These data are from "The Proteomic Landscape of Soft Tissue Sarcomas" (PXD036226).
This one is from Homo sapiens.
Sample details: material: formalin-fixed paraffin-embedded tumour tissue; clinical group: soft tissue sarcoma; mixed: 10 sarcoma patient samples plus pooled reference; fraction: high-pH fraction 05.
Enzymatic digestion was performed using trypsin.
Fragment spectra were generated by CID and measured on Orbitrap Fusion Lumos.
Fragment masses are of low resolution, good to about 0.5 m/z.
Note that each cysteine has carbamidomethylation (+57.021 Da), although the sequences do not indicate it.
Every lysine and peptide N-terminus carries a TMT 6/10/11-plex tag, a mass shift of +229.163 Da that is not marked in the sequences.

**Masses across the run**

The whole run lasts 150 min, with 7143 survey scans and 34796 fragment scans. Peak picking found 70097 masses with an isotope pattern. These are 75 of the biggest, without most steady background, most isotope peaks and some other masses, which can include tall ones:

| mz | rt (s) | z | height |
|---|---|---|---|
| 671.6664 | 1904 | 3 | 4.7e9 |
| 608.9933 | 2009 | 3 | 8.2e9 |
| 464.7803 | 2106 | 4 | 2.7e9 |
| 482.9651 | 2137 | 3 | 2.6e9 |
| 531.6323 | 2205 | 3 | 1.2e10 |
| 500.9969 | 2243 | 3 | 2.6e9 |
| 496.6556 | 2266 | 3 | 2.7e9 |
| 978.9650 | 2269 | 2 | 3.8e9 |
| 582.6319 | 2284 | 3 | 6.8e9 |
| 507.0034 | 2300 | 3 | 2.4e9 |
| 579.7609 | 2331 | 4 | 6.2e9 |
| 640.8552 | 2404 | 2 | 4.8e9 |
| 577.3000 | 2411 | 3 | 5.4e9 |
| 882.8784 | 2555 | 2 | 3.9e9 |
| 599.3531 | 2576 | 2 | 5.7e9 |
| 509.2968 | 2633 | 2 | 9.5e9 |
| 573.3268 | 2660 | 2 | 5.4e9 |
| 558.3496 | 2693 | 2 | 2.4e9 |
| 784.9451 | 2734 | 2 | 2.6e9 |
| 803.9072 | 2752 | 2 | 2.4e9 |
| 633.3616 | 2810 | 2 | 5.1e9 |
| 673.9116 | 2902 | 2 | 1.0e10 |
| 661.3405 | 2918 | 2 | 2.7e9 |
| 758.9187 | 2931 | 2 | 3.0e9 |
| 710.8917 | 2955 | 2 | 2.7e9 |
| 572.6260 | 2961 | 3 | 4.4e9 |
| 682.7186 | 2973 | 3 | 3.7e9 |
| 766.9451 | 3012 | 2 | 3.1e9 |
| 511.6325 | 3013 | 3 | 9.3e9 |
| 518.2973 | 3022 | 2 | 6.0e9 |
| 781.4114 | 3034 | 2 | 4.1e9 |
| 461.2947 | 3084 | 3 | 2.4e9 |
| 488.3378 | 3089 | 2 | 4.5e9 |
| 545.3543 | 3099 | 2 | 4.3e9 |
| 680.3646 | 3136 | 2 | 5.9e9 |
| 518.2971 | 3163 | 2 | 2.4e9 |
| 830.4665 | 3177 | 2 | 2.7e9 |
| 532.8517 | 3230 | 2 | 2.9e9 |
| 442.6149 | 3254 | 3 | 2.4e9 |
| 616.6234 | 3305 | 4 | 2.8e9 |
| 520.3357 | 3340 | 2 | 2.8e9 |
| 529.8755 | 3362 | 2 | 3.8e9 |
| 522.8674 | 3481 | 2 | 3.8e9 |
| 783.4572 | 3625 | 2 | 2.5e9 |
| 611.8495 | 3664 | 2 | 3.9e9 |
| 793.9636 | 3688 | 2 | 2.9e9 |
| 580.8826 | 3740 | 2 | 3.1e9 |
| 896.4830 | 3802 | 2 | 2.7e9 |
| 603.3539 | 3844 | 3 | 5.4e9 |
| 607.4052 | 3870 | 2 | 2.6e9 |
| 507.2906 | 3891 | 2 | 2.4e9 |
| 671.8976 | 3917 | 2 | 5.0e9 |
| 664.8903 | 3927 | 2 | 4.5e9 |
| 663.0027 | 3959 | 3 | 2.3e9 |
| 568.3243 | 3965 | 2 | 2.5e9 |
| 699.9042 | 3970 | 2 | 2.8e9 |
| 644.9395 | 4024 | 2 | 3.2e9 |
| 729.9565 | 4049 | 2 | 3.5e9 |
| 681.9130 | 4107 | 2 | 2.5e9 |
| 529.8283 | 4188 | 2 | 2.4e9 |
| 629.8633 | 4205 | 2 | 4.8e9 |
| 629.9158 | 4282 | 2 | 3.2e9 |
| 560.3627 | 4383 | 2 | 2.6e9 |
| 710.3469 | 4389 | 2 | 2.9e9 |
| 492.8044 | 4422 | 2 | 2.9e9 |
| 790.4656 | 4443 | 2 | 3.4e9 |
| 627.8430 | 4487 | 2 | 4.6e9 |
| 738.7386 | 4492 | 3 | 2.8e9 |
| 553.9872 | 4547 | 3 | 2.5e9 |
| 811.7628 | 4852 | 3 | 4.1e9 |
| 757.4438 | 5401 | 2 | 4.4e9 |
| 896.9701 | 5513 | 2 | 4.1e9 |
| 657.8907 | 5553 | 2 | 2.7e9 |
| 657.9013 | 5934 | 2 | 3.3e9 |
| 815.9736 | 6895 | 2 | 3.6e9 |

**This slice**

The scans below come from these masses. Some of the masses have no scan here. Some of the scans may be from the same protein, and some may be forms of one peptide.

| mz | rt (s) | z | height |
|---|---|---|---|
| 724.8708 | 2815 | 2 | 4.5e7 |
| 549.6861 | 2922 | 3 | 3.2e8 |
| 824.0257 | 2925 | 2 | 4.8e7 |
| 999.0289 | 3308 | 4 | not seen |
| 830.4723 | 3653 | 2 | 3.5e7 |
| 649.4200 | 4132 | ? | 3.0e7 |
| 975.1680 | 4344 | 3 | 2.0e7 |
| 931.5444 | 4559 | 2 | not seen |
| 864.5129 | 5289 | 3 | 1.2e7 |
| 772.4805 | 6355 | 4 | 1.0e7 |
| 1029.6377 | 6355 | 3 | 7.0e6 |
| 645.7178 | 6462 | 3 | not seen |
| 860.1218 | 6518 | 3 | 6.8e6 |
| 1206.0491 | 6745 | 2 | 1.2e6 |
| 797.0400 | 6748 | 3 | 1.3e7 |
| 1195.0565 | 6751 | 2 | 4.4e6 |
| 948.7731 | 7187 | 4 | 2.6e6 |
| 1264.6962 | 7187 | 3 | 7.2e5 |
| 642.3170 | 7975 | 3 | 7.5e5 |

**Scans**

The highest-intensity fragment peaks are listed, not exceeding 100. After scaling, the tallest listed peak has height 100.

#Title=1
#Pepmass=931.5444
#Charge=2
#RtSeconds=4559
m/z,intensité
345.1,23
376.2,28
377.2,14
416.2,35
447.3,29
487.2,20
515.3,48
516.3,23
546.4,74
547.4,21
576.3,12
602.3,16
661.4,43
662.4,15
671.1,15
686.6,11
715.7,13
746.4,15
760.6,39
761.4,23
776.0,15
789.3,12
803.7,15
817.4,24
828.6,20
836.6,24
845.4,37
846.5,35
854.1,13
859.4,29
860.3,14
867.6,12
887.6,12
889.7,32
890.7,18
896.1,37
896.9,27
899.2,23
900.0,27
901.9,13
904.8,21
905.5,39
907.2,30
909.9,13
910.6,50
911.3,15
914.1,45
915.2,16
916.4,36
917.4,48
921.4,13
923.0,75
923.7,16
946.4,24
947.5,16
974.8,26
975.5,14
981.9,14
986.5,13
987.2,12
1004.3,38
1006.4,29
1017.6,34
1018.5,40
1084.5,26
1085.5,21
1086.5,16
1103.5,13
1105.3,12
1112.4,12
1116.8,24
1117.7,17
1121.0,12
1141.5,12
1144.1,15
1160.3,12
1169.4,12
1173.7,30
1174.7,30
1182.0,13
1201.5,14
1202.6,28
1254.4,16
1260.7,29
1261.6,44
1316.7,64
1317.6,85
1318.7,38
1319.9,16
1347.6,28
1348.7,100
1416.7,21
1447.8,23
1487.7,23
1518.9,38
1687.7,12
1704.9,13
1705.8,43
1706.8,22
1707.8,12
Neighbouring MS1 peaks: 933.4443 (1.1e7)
Annotated peaks: 546.4 y3, 1316.7 b12, 515.3 b3, 661.4 y4, 760.6 y5, 845.4 b7, 916.4 b8, 416.2 b2, 1017.6 y8, 1173.7 y10, 859.4 y6, 447.3 y2, 1260.7 y11, 376.2 y1, 1347.6 y12, 1084.5 b10-H2O, 1116.8 y9, 946.4 y7, 761.4 y5 isotope, 345.1 b1, 547.4 y3 isotope, 1085.5 b10-H2O isotope, 487.2 a3, 1117.7 y9 isotope, 947.5 y7 isotope, 602.3 b4, 662.4 y4 isotope, 746.4 b6, 975.5 a9, 860.3 y6 isotope
Call: DAVSSGVASVVDVAK
P(correct): 99%

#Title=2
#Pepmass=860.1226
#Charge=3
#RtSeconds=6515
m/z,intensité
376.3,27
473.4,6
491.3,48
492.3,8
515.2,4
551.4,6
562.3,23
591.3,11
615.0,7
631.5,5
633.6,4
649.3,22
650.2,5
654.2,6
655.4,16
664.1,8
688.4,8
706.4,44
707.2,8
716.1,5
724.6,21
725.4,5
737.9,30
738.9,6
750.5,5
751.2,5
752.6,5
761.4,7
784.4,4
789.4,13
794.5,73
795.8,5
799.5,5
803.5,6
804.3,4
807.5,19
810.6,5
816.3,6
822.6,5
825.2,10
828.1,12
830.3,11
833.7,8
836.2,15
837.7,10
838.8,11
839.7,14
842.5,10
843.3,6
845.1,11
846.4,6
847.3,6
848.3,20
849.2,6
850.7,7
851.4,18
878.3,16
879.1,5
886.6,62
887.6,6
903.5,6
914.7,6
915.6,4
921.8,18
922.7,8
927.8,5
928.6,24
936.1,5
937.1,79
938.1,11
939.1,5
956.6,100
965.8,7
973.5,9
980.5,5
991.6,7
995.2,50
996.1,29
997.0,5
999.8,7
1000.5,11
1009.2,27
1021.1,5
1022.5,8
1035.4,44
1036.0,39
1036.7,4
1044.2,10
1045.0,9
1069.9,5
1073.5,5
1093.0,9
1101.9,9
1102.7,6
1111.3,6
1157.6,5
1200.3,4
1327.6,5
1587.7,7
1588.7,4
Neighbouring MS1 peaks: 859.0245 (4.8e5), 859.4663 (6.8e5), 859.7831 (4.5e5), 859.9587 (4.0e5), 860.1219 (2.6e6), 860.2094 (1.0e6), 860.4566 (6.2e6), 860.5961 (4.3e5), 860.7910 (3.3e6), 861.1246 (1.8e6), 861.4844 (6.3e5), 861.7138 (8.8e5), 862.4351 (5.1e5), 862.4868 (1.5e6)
Annotated peaks: 956.6 b15-H2O++, 937.1 b14++, 794.5 b11++, 886.6 b13++, 995.2 y16++, 491.3 y2, 1035.4 b17-H2O++, 706.4 y5, 737.9 b10++, 1009.2 b16++, 376.3 y1, 562.3 y3, 649.3 y4, 807.5 y6 or y13-NH3++, 921.8 y15++, 851.4 b5, 655.4 b9-H2O++, 789.4 y6-H2O, 1101.9 b18++, 973.5 y8-H2O, 1093.0 b18-H2O++, 492.3 y2 isotope, 688.4 y5-H2O, 707.2 y5 isotope, 1587.7 b11, 991.6 y8, 473.4 y2-H2O, 650.2 y4 isotope, 1327.6 b9, 1588.7 b11 isotope
Call: CLSFNPYSEFILATGSADK
P(correct): 99%

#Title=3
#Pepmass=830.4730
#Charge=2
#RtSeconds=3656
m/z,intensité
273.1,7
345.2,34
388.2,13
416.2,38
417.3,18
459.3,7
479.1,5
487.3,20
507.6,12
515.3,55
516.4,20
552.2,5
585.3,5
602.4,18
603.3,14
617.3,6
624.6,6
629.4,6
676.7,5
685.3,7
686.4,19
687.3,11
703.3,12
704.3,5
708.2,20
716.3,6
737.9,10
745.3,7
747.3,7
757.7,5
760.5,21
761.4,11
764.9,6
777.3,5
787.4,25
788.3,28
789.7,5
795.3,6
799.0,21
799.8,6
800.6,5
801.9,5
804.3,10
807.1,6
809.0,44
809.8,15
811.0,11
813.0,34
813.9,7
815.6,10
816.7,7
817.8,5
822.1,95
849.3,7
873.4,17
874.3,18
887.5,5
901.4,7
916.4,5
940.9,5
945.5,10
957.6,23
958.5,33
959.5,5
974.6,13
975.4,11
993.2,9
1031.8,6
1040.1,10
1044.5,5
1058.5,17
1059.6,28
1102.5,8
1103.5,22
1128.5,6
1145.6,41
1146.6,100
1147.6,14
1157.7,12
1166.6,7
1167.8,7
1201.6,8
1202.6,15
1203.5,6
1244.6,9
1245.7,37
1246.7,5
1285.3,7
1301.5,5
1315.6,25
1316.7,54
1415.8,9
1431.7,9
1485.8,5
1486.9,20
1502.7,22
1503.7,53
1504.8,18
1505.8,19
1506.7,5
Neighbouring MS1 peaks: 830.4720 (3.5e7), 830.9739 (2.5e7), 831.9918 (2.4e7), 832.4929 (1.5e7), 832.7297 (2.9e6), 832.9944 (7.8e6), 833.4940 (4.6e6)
Annotated peaks: 515.3 b3, 1145.6 y12, 416.2 b2, 345.2 y3 or b1, 1315.6 b12 or y14, 787.4 y8, 957.6 y10, 760.5 b6, 516.4 b3 isotope, 487.3 a3, 686.4 y7, 602.4 b4, 1058.5 y11, 873.4 b7, 388.2 a2, 974.6 b8, 703.3 b5, 761.4 b6 isotope, 687.3 y7 isotope, 1244.6 y13, 1102.5 b10, 1201.6 b11, 685.3 b5-H2O, 459.3 y4, 629.4 y6, 1128.5 y12-NH3, 1485.8 b14, 704.3 b5 isotope
Call: DAVSTGLTGAVNVAR
P(correct): 99%

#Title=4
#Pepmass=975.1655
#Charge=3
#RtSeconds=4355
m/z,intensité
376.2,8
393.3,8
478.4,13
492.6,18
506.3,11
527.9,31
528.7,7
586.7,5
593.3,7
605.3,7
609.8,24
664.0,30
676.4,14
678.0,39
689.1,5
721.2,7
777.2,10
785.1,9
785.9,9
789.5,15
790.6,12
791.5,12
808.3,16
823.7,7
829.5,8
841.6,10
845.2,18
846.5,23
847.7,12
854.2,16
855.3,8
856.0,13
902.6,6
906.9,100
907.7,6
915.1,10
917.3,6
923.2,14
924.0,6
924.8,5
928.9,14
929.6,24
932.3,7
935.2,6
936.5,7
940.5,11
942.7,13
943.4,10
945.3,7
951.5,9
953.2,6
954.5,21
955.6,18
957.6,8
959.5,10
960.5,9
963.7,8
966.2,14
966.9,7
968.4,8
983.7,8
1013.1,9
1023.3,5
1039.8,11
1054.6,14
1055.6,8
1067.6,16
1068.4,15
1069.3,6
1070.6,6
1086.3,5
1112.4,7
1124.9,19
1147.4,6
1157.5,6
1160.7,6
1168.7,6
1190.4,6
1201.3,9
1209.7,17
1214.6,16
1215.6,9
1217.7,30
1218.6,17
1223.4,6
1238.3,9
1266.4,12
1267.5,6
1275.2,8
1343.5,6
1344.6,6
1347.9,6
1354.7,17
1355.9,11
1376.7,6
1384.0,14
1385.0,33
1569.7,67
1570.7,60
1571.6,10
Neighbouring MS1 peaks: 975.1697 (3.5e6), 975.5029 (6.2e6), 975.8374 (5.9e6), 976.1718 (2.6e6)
Annotated peaks: 1569.7 y11, 1570.7 y11 isotope, 678.0 b10++, 527.9 b8++ or b12+++, 1217.7 b9, 846.5 b6, 1124.9 y17++, 1218.6 b9 isotope, 1209.7 y19++, 1354.7 b10, 1214.6 y8, 854.2 y12++, 808.3 y5, 1067.6 y7, 789.5 b5, 676.4 b4, 1054.6 b8, 928.9 b14++, 847.7 b6 isotope, 506.3 b2, 1039.8 y15++, 1215.6 y8 isotope, 968.4 y6, 393.3 b1, 983.7 b7, 1055.6 b8 isotope, 376.2 y1, 593.3 y3, 605.3 b3, 1343.5 y9, 1344.6 y9 isotope
Call: YLVALGHAYHPEEFVCSQCGK
P(correct): 99%

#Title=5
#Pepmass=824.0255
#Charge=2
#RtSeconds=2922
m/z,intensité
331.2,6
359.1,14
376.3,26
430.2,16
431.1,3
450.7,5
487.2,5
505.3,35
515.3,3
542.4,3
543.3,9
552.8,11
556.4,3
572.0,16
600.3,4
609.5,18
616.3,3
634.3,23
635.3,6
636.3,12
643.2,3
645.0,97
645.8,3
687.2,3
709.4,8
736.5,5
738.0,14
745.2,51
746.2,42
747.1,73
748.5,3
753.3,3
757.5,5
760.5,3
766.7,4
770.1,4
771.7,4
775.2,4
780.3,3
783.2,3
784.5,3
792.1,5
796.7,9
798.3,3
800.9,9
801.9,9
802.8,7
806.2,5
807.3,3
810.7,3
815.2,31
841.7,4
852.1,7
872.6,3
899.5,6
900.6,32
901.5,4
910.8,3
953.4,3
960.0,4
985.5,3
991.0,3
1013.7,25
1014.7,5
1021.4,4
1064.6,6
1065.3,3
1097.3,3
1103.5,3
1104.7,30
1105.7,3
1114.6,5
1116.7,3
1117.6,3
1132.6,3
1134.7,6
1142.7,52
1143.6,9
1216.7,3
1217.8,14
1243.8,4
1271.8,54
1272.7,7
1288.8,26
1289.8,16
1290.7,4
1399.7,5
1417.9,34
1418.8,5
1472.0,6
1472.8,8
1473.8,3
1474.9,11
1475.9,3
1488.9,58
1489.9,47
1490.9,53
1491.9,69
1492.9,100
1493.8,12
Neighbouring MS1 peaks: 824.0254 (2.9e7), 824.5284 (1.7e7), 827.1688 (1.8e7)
Annotated peaks: 645.0 y7++, 1271.8 b7, 1142.7 b6, 505.3 y2, 900.6 b4, 815.2 parent-H2O++, 1104.7 y5, 1288.8 y7, 376.3 y1, 1013.7 b5, 634.3 y3, 609.5 y6++, 1289.8 y7 isotope, 572.0 b6++, 430.2 b2, 359.1 b1, 1217.8 y6, 552.8 y5++, 543.3 b3, 1143.6 b6 isotope, 1272.7 b7 isotope, 331.2 a1, 635.3 y3 isotope, 1014.7 b5 isotope, 487.2 y2-H2O, 901.5 b4 isotope, 1243.8 a7, 872.6 a4, 616.3 y3-H2O, 515.3 a3, 1105.7 y5 isotope, 431.1 b2 isotope
Call: EALKLEEK
P(correct): 99%

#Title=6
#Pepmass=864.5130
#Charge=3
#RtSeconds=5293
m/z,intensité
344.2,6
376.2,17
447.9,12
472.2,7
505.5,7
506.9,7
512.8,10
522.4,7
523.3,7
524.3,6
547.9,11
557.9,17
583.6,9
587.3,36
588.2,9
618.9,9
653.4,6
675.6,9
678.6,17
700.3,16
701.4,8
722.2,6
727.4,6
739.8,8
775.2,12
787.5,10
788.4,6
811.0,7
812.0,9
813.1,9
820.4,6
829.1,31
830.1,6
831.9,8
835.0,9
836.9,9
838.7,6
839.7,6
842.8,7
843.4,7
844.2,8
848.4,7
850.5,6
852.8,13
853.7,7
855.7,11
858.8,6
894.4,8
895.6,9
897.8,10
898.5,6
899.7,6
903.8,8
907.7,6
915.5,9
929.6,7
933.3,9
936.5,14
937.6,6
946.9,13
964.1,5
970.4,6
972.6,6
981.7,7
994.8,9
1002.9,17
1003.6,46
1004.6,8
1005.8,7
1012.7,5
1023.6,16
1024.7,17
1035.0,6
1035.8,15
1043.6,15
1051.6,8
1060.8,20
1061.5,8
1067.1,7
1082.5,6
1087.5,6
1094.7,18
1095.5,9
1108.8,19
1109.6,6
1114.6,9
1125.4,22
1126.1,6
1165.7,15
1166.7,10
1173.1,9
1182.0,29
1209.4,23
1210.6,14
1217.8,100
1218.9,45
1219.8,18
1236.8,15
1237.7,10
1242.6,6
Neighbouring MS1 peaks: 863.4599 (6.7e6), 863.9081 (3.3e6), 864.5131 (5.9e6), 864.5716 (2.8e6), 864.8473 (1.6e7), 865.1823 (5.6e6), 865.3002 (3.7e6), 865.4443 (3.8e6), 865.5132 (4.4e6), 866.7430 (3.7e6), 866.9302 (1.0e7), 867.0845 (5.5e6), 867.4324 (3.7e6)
Annotated peaks: 587.3 b3, 1125.4 y16++, 1060.8 y15++, 1108.8 b16++, 1094.7 y5, 557.9 b8++, 376.2 y1, 678.6 b10++, 700.3 b4, 1023.6 y4, 1043.6 b7, 1236.8 y7, 1165.7 y6, 946.9 y13++, 775.2 y10++, 547.9 y5++, 787.5 b5, 1166.7 y6 isotope, 1237.7 y7 isotope, 618.9 y7++, 675.6 y8++, 1095.5 y5 isotope, 588.2 b3 isotope, 915.5 b6, 1114.6 b8, 701.4 b4 isotope, 472.2 b2, 1242.6 b9, 898.5 b6-NH3, 788.4 b5 isotope
Call: IEDLSQQAQLAAAE[Methyl]KFK
P(correct): 90%

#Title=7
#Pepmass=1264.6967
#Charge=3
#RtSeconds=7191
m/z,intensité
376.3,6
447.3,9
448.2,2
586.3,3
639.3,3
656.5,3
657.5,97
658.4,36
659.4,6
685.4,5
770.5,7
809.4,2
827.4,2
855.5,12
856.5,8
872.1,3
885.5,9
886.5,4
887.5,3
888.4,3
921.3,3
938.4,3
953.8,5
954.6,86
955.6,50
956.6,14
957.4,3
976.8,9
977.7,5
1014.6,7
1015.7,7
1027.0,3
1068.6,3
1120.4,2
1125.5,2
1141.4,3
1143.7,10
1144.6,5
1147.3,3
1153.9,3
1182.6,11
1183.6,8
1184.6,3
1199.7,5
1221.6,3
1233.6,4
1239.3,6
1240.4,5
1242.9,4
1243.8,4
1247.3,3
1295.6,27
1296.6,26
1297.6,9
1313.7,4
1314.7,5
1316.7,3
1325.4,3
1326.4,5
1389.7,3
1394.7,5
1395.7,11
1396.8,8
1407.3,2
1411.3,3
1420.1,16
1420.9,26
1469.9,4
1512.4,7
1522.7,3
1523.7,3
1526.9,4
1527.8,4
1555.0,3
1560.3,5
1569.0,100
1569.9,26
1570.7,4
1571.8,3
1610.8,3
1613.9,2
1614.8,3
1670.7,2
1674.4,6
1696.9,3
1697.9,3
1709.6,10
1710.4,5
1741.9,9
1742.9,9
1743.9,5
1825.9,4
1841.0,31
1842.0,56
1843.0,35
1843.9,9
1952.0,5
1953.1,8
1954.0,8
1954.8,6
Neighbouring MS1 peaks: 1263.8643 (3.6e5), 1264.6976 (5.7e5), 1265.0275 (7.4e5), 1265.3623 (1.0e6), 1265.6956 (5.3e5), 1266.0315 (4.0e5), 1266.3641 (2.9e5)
Annotated peaks: 657.5 y4, 954.6 b7, 955.6 b7 isotope, 658.4 y4 isotope, 1841.0 b17, 1420.1 y27++, 855.5 b6, 1395.7 b12, 1182.6 b9, 1143.7 y8, 1741.9 b16, 447.3 y2, 1742.9 b16 isotope, 976.8 y17++, 885.5 y6, 856.5 b6 isotope, 1183.6 b9 isotope, 1396.8 b12 isotope, 770.5 y5, 1014.6 y7, 376.3 y1, 685.4 b4, 1952.0 y17, 1144.6 y8 isotope, 886.5 y6 isotope, 1527.8 b13 isotope, 1313.7 y10, 1526.9 b13, 1389.7 b27++, 586.3 b3, 1614.8 b14 isotope, 1221.6 b10-H2O, 1613.9 b14, 448.2 y2 isotope
Call: IQDVGLVPMGGVMSGAVPAAAAQEAVEEDIPIAK
P(correct): 99%

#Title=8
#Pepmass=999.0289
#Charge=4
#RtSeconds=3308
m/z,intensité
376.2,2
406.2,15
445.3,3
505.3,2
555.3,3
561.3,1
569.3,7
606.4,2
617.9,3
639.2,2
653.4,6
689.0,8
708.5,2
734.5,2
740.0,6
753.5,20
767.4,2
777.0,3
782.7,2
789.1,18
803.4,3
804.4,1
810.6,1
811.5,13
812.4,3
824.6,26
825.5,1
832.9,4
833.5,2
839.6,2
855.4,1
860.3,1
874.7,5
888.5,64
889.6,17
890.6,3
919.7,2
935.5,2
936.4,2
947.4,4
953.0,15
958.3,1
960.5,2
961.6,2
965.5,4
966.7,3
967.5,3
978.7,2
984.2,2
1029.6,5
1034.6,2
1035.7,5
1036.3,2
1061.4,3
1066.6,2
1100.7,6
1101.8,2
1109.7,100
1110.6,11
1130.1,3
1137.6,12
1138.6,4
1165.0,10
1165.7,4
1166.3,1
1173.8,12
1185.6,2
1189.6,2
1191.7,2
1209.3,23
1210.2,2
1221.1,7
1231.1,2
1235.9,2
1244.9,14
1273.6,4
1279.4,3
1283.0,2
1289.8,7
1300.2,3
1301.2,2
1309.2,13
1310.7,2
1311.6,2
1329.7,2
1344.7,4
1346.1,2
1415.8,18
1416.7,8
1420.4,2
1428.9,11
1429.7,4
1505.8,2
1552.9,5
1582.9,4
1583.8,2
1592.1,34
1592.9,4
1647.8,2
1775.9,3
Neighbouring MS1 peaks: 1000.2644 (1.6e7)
Annotated peaks: 1109.7 y18++, 888.5 b17++, 1592.1 y29++, 824.6 b16++, 1209.3 y20++, 753.5 b14++, 1415.8 y10, 789.1 b15++, 406.2 b6++, 953.0 y25+++, 1244.9 y21++, 1309.2 y22++, 811.5 b6, 1137.6 b10, 1173.8 y19++, 1428.9 y25++, 1165.0 y19-H2O++ or y19-NH3++, 1416.7 y10 isotope, 689.0 b13++, 569.3 b10++, 1289.8 b25++, 1221.1 b24++, 653.4 b12++, 1344.7 y23++, 1138.6 b10 isotope, 445.3 y5++, 617.9 b11++, 1647.8 b16, 606.4 y3, 1505.8 b14, 376.2 y1
Call: ARPAADPTGAPAAEAAQPQAQVAAHPEQTAPWTEK
P(correct): 99%

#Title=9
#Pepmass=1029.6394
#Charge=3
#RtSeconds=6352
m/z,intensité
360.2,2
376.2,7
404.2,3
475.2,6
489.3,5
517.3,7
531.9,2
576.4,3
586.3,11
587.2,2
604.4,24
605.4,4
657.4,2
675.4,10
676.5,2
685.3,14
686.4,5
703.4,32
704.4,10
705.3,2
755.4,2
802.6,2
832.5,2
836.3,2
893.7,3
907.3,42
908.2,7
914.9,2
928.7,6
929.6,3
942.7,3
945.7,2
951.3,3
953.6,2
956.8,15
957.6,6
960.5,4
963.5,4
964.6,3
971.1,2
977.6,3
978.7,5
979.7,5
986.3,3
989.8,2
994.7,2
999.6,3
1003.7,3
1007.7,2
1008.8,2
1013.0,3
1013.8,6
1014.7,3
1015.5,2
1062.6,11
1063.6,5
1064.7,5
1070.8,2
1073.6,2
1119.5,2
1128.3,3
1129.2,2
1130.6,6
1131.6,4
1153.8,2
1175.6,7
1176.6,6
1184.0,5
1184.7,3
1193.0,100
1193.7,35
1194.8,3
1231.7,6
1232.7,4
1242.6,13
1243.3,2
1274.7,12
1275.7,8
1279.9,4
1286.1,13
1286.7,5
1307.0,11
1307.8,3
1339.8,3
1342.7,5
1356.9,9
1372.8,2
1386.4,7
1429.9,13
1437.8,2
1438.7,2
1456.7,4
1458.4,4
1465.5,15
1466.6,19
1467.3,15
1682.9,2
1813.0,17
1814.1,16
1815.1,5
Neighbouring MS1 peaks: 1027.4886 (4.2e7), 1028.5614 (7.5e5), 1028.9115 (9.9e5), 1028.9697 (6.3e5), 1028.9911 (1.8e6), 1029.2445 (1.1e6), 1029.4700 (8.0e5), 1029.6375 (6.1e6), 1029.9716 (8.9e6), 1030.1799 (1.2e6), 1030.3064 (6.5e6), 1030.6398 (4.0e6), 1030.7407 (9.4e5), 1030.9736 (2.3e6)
Annotated peaks: no assignments
Call: not identified

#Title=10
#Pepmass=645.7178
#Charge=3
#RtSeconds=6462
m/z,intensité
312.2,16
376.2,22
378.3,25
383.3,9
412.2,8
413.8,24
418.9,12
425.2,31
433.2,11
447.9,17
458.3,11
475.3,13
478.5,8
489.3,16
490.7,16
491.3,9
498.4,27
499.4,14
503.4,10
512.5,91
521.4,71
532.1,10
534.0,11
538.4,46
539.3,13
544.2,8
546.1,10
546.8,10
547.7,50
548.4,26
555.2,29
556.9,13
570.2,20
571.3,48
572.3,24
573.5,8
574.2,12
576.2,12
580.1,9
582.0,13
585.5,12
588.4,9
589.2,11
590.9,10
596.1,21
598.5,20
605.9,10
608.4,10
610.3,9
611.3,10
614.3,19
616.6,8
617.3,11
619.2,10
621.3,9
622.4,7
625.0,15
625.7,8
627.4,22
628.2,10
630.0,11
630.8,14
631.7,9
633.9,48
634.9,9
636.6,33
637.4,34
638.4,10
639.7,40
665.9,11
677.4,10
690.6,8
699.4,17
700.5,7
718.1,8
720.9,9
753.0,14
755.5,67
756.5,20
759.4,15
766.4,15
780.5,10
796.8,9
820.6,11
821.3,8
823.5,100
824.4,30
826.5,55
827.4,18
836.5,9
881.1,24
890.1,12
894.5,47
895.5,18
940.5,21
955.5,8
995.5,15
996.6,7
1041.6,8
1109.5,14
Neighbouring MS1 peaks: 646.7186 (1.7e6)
Annotated peaks: 823.5 y7, 512.5 b8-H2O++, 521.4 b8++, 755.5 b5, 826.5 b6, 547.7 b9-H2O++, 571.3 b3, 894.5 y8, 538.4 y4, 639.7 parent-H2O+++, 637.4 y5, 425.2 y3, 824.4 y7 isotope, 498.4 y9++, 881.1 b15++, 572.3 b3 isotope, 940.5 b7, 756.5 b5 isotope, 895.5 y8 isotope, 827.4 b6 isotope, 447.9 y8++, 699.4 b12++, 312.2 y2, 766.4 y6, 995.5 y9, 1109.5 y10, 556.9 b9++, 539.3 y4 isotope, 585.5 b10++, 458.3 b2, 638.4 y5 isotope, 590.9 y11++, 1041.6 b8, 412.2 y7++, 996.6 y9 isotope
Call: DLIALANTAGEVLLHR
P(correct): 99%

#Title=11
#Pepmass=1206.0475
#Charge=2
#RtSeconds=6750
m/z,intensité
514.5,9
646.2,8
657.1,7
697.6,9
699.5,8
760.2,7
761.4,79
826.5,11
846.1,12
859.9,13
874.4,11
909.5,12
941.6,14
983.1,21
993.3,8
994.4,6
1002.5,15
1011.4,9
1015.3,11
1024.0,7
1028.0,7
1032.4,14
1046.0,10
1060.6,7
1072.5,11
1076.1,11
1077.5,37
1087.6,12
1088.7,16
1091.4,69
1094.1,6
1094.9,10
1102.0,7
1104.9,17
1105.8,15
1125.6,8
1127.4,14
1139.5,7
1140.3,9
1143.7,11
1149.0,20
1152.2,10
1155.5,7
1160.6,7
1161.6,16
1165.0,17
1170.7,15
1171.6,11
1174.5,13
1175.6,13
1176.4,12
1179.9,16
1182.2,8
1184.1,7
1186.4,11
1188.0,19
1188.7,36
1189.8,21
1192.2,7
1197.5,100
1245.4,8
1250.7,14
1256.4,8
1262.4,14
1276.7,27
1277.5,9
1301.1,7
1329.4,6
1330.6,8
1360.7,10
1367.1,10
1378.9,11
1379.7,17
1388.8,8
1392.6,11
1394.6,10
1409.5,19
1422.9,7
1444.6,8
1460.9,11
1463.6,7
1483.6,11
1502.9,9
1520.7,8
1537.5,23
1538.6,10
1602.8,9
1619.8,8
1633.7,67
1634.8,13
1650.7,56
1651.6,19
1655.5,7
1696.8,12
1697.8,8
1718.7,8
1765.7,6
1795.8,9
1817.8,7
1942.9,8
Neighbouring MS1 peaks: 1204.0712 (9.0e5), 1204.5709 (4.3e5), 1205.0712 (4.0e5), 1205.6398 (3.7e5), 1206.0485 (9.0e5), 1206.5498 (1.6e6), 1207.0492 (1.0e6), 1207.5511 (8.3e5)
Annotated peaks: no assignments
Call: no reliable match

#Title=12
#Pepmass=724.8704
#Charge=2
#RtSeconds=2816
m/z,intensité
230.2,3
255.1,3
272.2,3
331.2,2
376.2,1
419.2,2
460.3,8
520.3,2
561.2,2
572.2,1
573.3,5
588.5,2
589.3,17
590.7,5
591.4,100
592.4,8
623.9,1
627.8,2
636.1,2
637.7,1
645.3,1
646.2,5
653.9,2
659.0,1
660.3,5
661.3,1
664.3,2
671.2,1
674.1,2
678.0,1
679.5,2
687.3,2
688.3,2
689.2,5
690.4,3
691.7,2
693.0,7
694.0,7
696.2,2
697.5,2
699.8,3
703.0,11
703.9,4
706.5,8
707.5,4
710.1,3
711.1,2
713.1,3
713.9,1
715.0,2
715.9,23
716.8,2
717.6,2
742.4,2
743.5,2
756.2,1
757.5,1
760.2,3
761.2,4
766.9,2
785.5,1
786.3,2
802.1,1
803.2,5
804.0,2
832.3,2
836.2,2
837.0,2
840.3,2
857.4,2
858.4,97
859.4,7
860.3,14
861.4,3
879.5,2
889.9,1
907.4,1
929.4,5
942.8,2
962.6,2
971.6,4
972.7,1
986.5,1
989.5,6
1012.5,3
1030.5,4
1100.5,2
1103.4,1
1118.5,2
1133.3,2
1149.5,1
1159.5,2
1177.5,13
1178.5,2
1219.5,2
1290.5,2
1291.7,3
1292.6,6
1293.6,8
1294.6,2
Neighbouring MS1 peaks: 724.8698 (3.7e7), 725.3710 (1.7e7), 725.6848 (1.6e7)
Annotated peaks: 591.4 y5, 858.4 b6, 715.9 parent-H2O++, 589.3 b3, 860.3 y8, 1177.5 b9, 706.5 y6, 592.4 y5 isotope, 460.3 b2, 859.4 b6 isotope, 989.5 y9, 929.4 b7, 573.3 y5-H2O, 646.2 b4, 1030.5 b8, 707.5 y6 isotope, 255.1 y2-NH3, 861.4 y8 isotope, 272.2 y2, 1012.5 b8-H2O, 688.3 y6-H2O, 840.3 b6-H2O, 520.3 y4, 743.5 b5, 786.3 y7-NH3, 331.2 b1, 1178.5 b9 isotope
Call: TEEGPDATFPR
P(correct): 99%

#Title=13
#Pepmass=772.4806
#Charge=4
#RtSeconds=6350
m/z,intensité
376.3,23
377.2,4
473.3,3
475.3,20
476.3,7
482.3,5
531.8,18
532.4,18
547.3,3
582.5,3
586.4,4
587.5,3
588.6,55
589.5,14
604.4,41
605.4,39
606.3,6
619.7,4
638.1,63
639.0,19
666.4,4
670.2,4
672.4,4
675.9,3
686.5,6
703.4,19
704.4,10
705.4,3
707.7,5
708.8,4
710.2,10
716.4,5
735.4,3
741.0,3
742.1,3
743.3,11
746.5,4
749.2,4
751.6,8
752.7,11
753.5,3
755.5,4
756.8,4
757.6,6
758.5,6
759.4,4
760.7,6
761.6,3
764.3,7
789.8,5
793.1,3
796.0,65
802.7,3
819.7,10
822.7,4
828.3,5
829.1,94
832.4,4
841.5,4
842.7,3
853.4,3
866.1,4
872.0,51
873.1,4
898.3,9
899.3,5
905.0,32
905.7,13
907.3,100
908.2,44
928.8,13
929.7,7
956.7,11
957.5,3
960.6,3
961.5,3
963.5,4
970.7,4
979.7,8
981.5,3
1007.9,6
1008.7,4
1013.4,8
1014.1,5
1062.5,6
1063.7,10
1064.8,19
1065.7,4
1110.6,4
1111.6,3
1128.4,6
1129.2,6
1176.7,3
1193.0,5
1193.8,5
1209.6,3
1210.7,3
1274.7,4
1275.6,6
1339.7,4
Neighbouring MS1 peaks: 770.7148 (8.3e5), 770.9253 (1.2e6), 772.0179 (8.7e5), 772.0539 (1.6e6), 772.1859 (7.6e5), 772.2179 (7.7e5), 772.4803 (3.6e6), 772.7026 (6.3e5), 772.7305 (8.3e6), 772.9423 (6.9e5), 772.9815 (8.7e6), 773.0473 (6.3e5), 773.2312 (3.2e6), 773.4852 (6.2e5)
Annotated peaks: no assignments
Call: no reliable match

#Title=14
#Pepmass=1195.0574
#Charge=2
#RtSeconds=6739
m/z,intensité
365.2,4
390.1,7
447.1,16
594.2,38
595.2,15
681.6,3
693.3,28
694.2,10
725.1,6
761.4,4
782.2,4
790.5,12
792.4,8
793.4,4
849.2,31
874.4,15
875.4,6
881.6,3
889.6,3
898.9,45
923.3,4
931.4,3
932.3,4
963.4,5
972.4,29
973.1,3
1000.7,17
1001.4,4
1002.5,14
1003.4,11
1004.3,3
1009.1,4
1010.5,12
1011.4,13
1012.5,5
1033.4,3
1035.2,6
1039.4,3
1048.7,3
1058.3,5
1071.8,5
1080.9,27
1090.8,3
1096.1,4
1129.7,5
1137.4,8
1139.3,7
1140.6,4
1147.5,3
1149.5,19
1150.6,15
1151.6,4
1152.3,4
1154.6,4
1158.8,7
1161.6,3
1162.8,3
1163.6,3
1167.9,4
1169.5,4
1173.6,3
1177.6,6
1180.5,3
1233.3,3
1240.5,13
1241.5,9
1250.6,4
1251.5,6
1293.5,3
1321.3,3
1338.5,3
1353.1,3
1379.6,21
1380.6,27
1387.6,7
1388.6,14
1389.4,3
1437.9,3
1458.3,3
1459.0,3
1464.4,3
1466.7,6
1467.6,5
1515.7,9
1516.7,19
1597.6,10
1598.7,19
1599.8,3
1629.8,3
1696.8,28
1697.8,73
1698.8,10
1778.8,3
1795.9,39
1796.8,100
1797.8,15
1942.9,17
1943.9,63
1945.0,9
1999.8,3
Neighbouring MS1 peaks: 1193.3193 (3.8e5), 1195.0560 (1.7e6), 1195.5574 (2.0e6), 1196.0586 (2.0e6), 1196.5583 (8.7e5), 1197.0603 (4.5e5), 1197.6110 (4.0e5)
Annotated peaks: 1795.9 b14, 594.2 y5, 693.3 y6, 1696.8 b13, 1379.6 b10, 1149.5 b8, 1942.9 b15, 447.1 y4, 595.2 y5 isotope, 1150.6 b8 isotope, 874.4 b5, 1002.5 b7, 1240.5 y11, 1010.5 y9, 1003.4 b7 isotope, 694.2 y6 isotope, 1597.6 b12, 1515.7 y14, 1241.5 y11 isotope, 792.4 y7, 1387.6 y12, 390.1 y3, 875.4 b5 isotope, 1466.7 b11, 1467.6 b11 isotope, 1250.6 b9, 761.4 b4, 923.3 y8, 793.4 y7 isotope, 1999.8 b16, 931.4 b6, 1778.8 b14-NH3
Call: QCQDLGAFTESMVVFGCPN
P(correct): 99%

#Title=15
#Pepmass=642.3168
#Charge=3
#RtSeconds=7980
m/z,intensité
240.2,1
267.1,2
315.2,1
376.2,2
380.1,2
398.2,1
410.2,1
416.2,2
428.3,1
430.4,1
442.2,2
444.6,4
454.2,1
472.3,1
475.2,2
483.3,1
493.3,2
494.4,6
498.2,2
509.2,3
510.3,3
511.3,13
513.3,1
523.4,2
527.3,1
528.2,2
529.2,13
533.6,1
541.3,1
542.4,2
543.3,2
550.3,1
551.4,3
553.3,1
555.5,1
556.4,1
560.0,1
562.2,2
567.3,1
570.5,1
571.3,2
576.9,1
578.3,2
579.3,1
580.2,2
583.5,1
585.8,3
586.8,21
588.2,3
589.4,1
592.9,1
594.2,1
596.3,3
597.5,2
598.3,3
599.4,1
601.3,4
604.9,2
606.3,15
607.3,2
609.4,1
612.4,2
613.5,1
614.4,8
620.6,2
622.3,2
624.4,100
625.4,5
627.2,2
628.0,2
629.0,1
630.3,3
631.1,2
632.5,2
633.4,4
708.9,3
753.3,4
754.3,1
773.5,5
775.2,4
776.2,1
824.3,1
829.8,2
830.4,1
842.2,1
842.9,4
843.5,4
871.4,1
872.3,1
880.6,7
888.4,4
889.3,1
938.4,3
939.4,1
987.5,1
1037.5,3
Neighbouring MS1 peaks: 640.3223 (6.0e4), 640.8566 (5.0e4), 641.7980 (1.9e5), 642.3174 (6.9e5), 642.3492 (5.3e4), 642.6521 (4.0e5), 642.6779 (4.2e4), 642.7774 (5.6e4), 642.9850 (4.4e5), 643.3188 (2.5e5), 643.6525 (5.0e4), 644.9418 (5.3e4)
Annotated peaks: 624.4 y11-H2O++, 586.8 b9++, 529.2 b3-NH3, 494.4 b7++, 773.5 b12++, 753.3 y6, 775.2 b5, 888.4 b6, 708.9 b11++, 938.4 y8, 509.2 y4, 1037.5 y9, 551.4 b8++, 528.2 b3-H2O, 622.3 y5-H2O, 380.1 y3, 776.2 b5 isotope, 754.3 y6 isotope, 889.3 b6 isotope, 939.4 y8 isotope
Call: NN[Deamidated]SNDIVNAIMELTM[Oxidation]
P(correct): 35%
Competing matches: NNSN[Deamidated]DIVNAIMELTM[Oxidation] (confidence 30%); N[Deamidated]NSNDIVNAIMELTM[Oxidation] (confidence 20%)
Too few site-determining ions to place the modification firmly.

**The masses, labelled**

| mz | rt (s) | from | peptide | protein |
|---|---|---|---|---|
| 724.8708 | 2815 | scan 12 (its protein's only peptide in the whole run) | TEEGPDATFPR | COL6A2 (rests on one peptide) |
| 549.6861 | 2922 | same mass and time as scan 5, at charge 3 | EALKLEEK | C3 |
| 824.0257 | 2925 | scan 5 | EALKLEEK | C3 |
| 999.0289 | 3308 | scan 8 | ARPAADPTGAPAAEAAQPQAQVAAHPEQTAPWTEK | PLIN4 |
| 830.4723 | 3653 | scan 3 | DAVSTGLTGAVNVAR | PLIN4 |
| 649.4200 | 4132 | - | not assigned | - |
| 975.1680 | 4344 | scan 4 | YLVALGHAYHPEEFVCSQCGK | PDLIM7 |
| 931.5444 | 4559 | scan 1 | DAVSSGVASVVDVAK | PLIN4 |
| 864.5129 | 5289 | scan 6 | IEDLSQQAQLAAAE[Methyl]KFK | NACA |
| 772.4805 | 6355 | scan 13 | not assigned | - |
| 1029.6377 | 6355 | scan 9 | not assigned | - |
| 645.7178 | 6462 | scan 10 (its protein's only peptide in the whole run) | DLIALANTAGEVLLHR | ANAPC4 (rests on one peptide) |
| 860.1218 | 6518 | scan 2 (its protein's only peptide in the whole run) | CLSFNPYSEFILATGSADK | RBBP4 (or a close relative) (rests on one peptide) |
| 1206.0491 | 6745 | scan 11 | not assigned | - |
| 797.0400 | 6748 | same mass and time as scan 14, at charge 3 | QCQDLGAFTESMVVFGCPN | C3 |
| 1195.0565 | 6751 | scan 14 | QCQDLGAFTESMVVFGCPN | C3 |
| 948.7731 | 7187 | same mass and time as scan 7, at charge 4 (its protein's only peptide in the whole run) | IQDVGLVPMGGVMSGAVPAAAAQEAVEEDIPIAK | MRPL12 (rests on one peptide) |
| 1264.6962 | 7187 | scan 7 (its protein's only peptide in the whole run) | IQDVGLVPMGGVMSGAVPAAAAQEAVEEDIPIAK | MRPL12 (rests on one peptide) |
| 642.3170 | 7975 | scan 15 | NN[Deamidated]SNDIVNAIMELTM[Oxidation] (site uncertain) | NACA |

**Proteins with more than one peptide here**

- Scans 1, 3 and 8: 3 peptides of Perilipin-4 (PLIN4, Q96Q06). These scans cover residues 45-79, 104-118 and 236-250 of its 1371 residues.
- Scans 5 and 14: 2 peptides of Complement C3 (C3, P01024). These scans cover residues 1592-1599 and 1645-1663 of its 1663 residues.
- Scans 6 and 15: 2 peptides of Nascent polypeptide-associated complex subunit alpha (NACA, Q13765). These scans cover residues 128-144 and 201-215 of its 215 residues.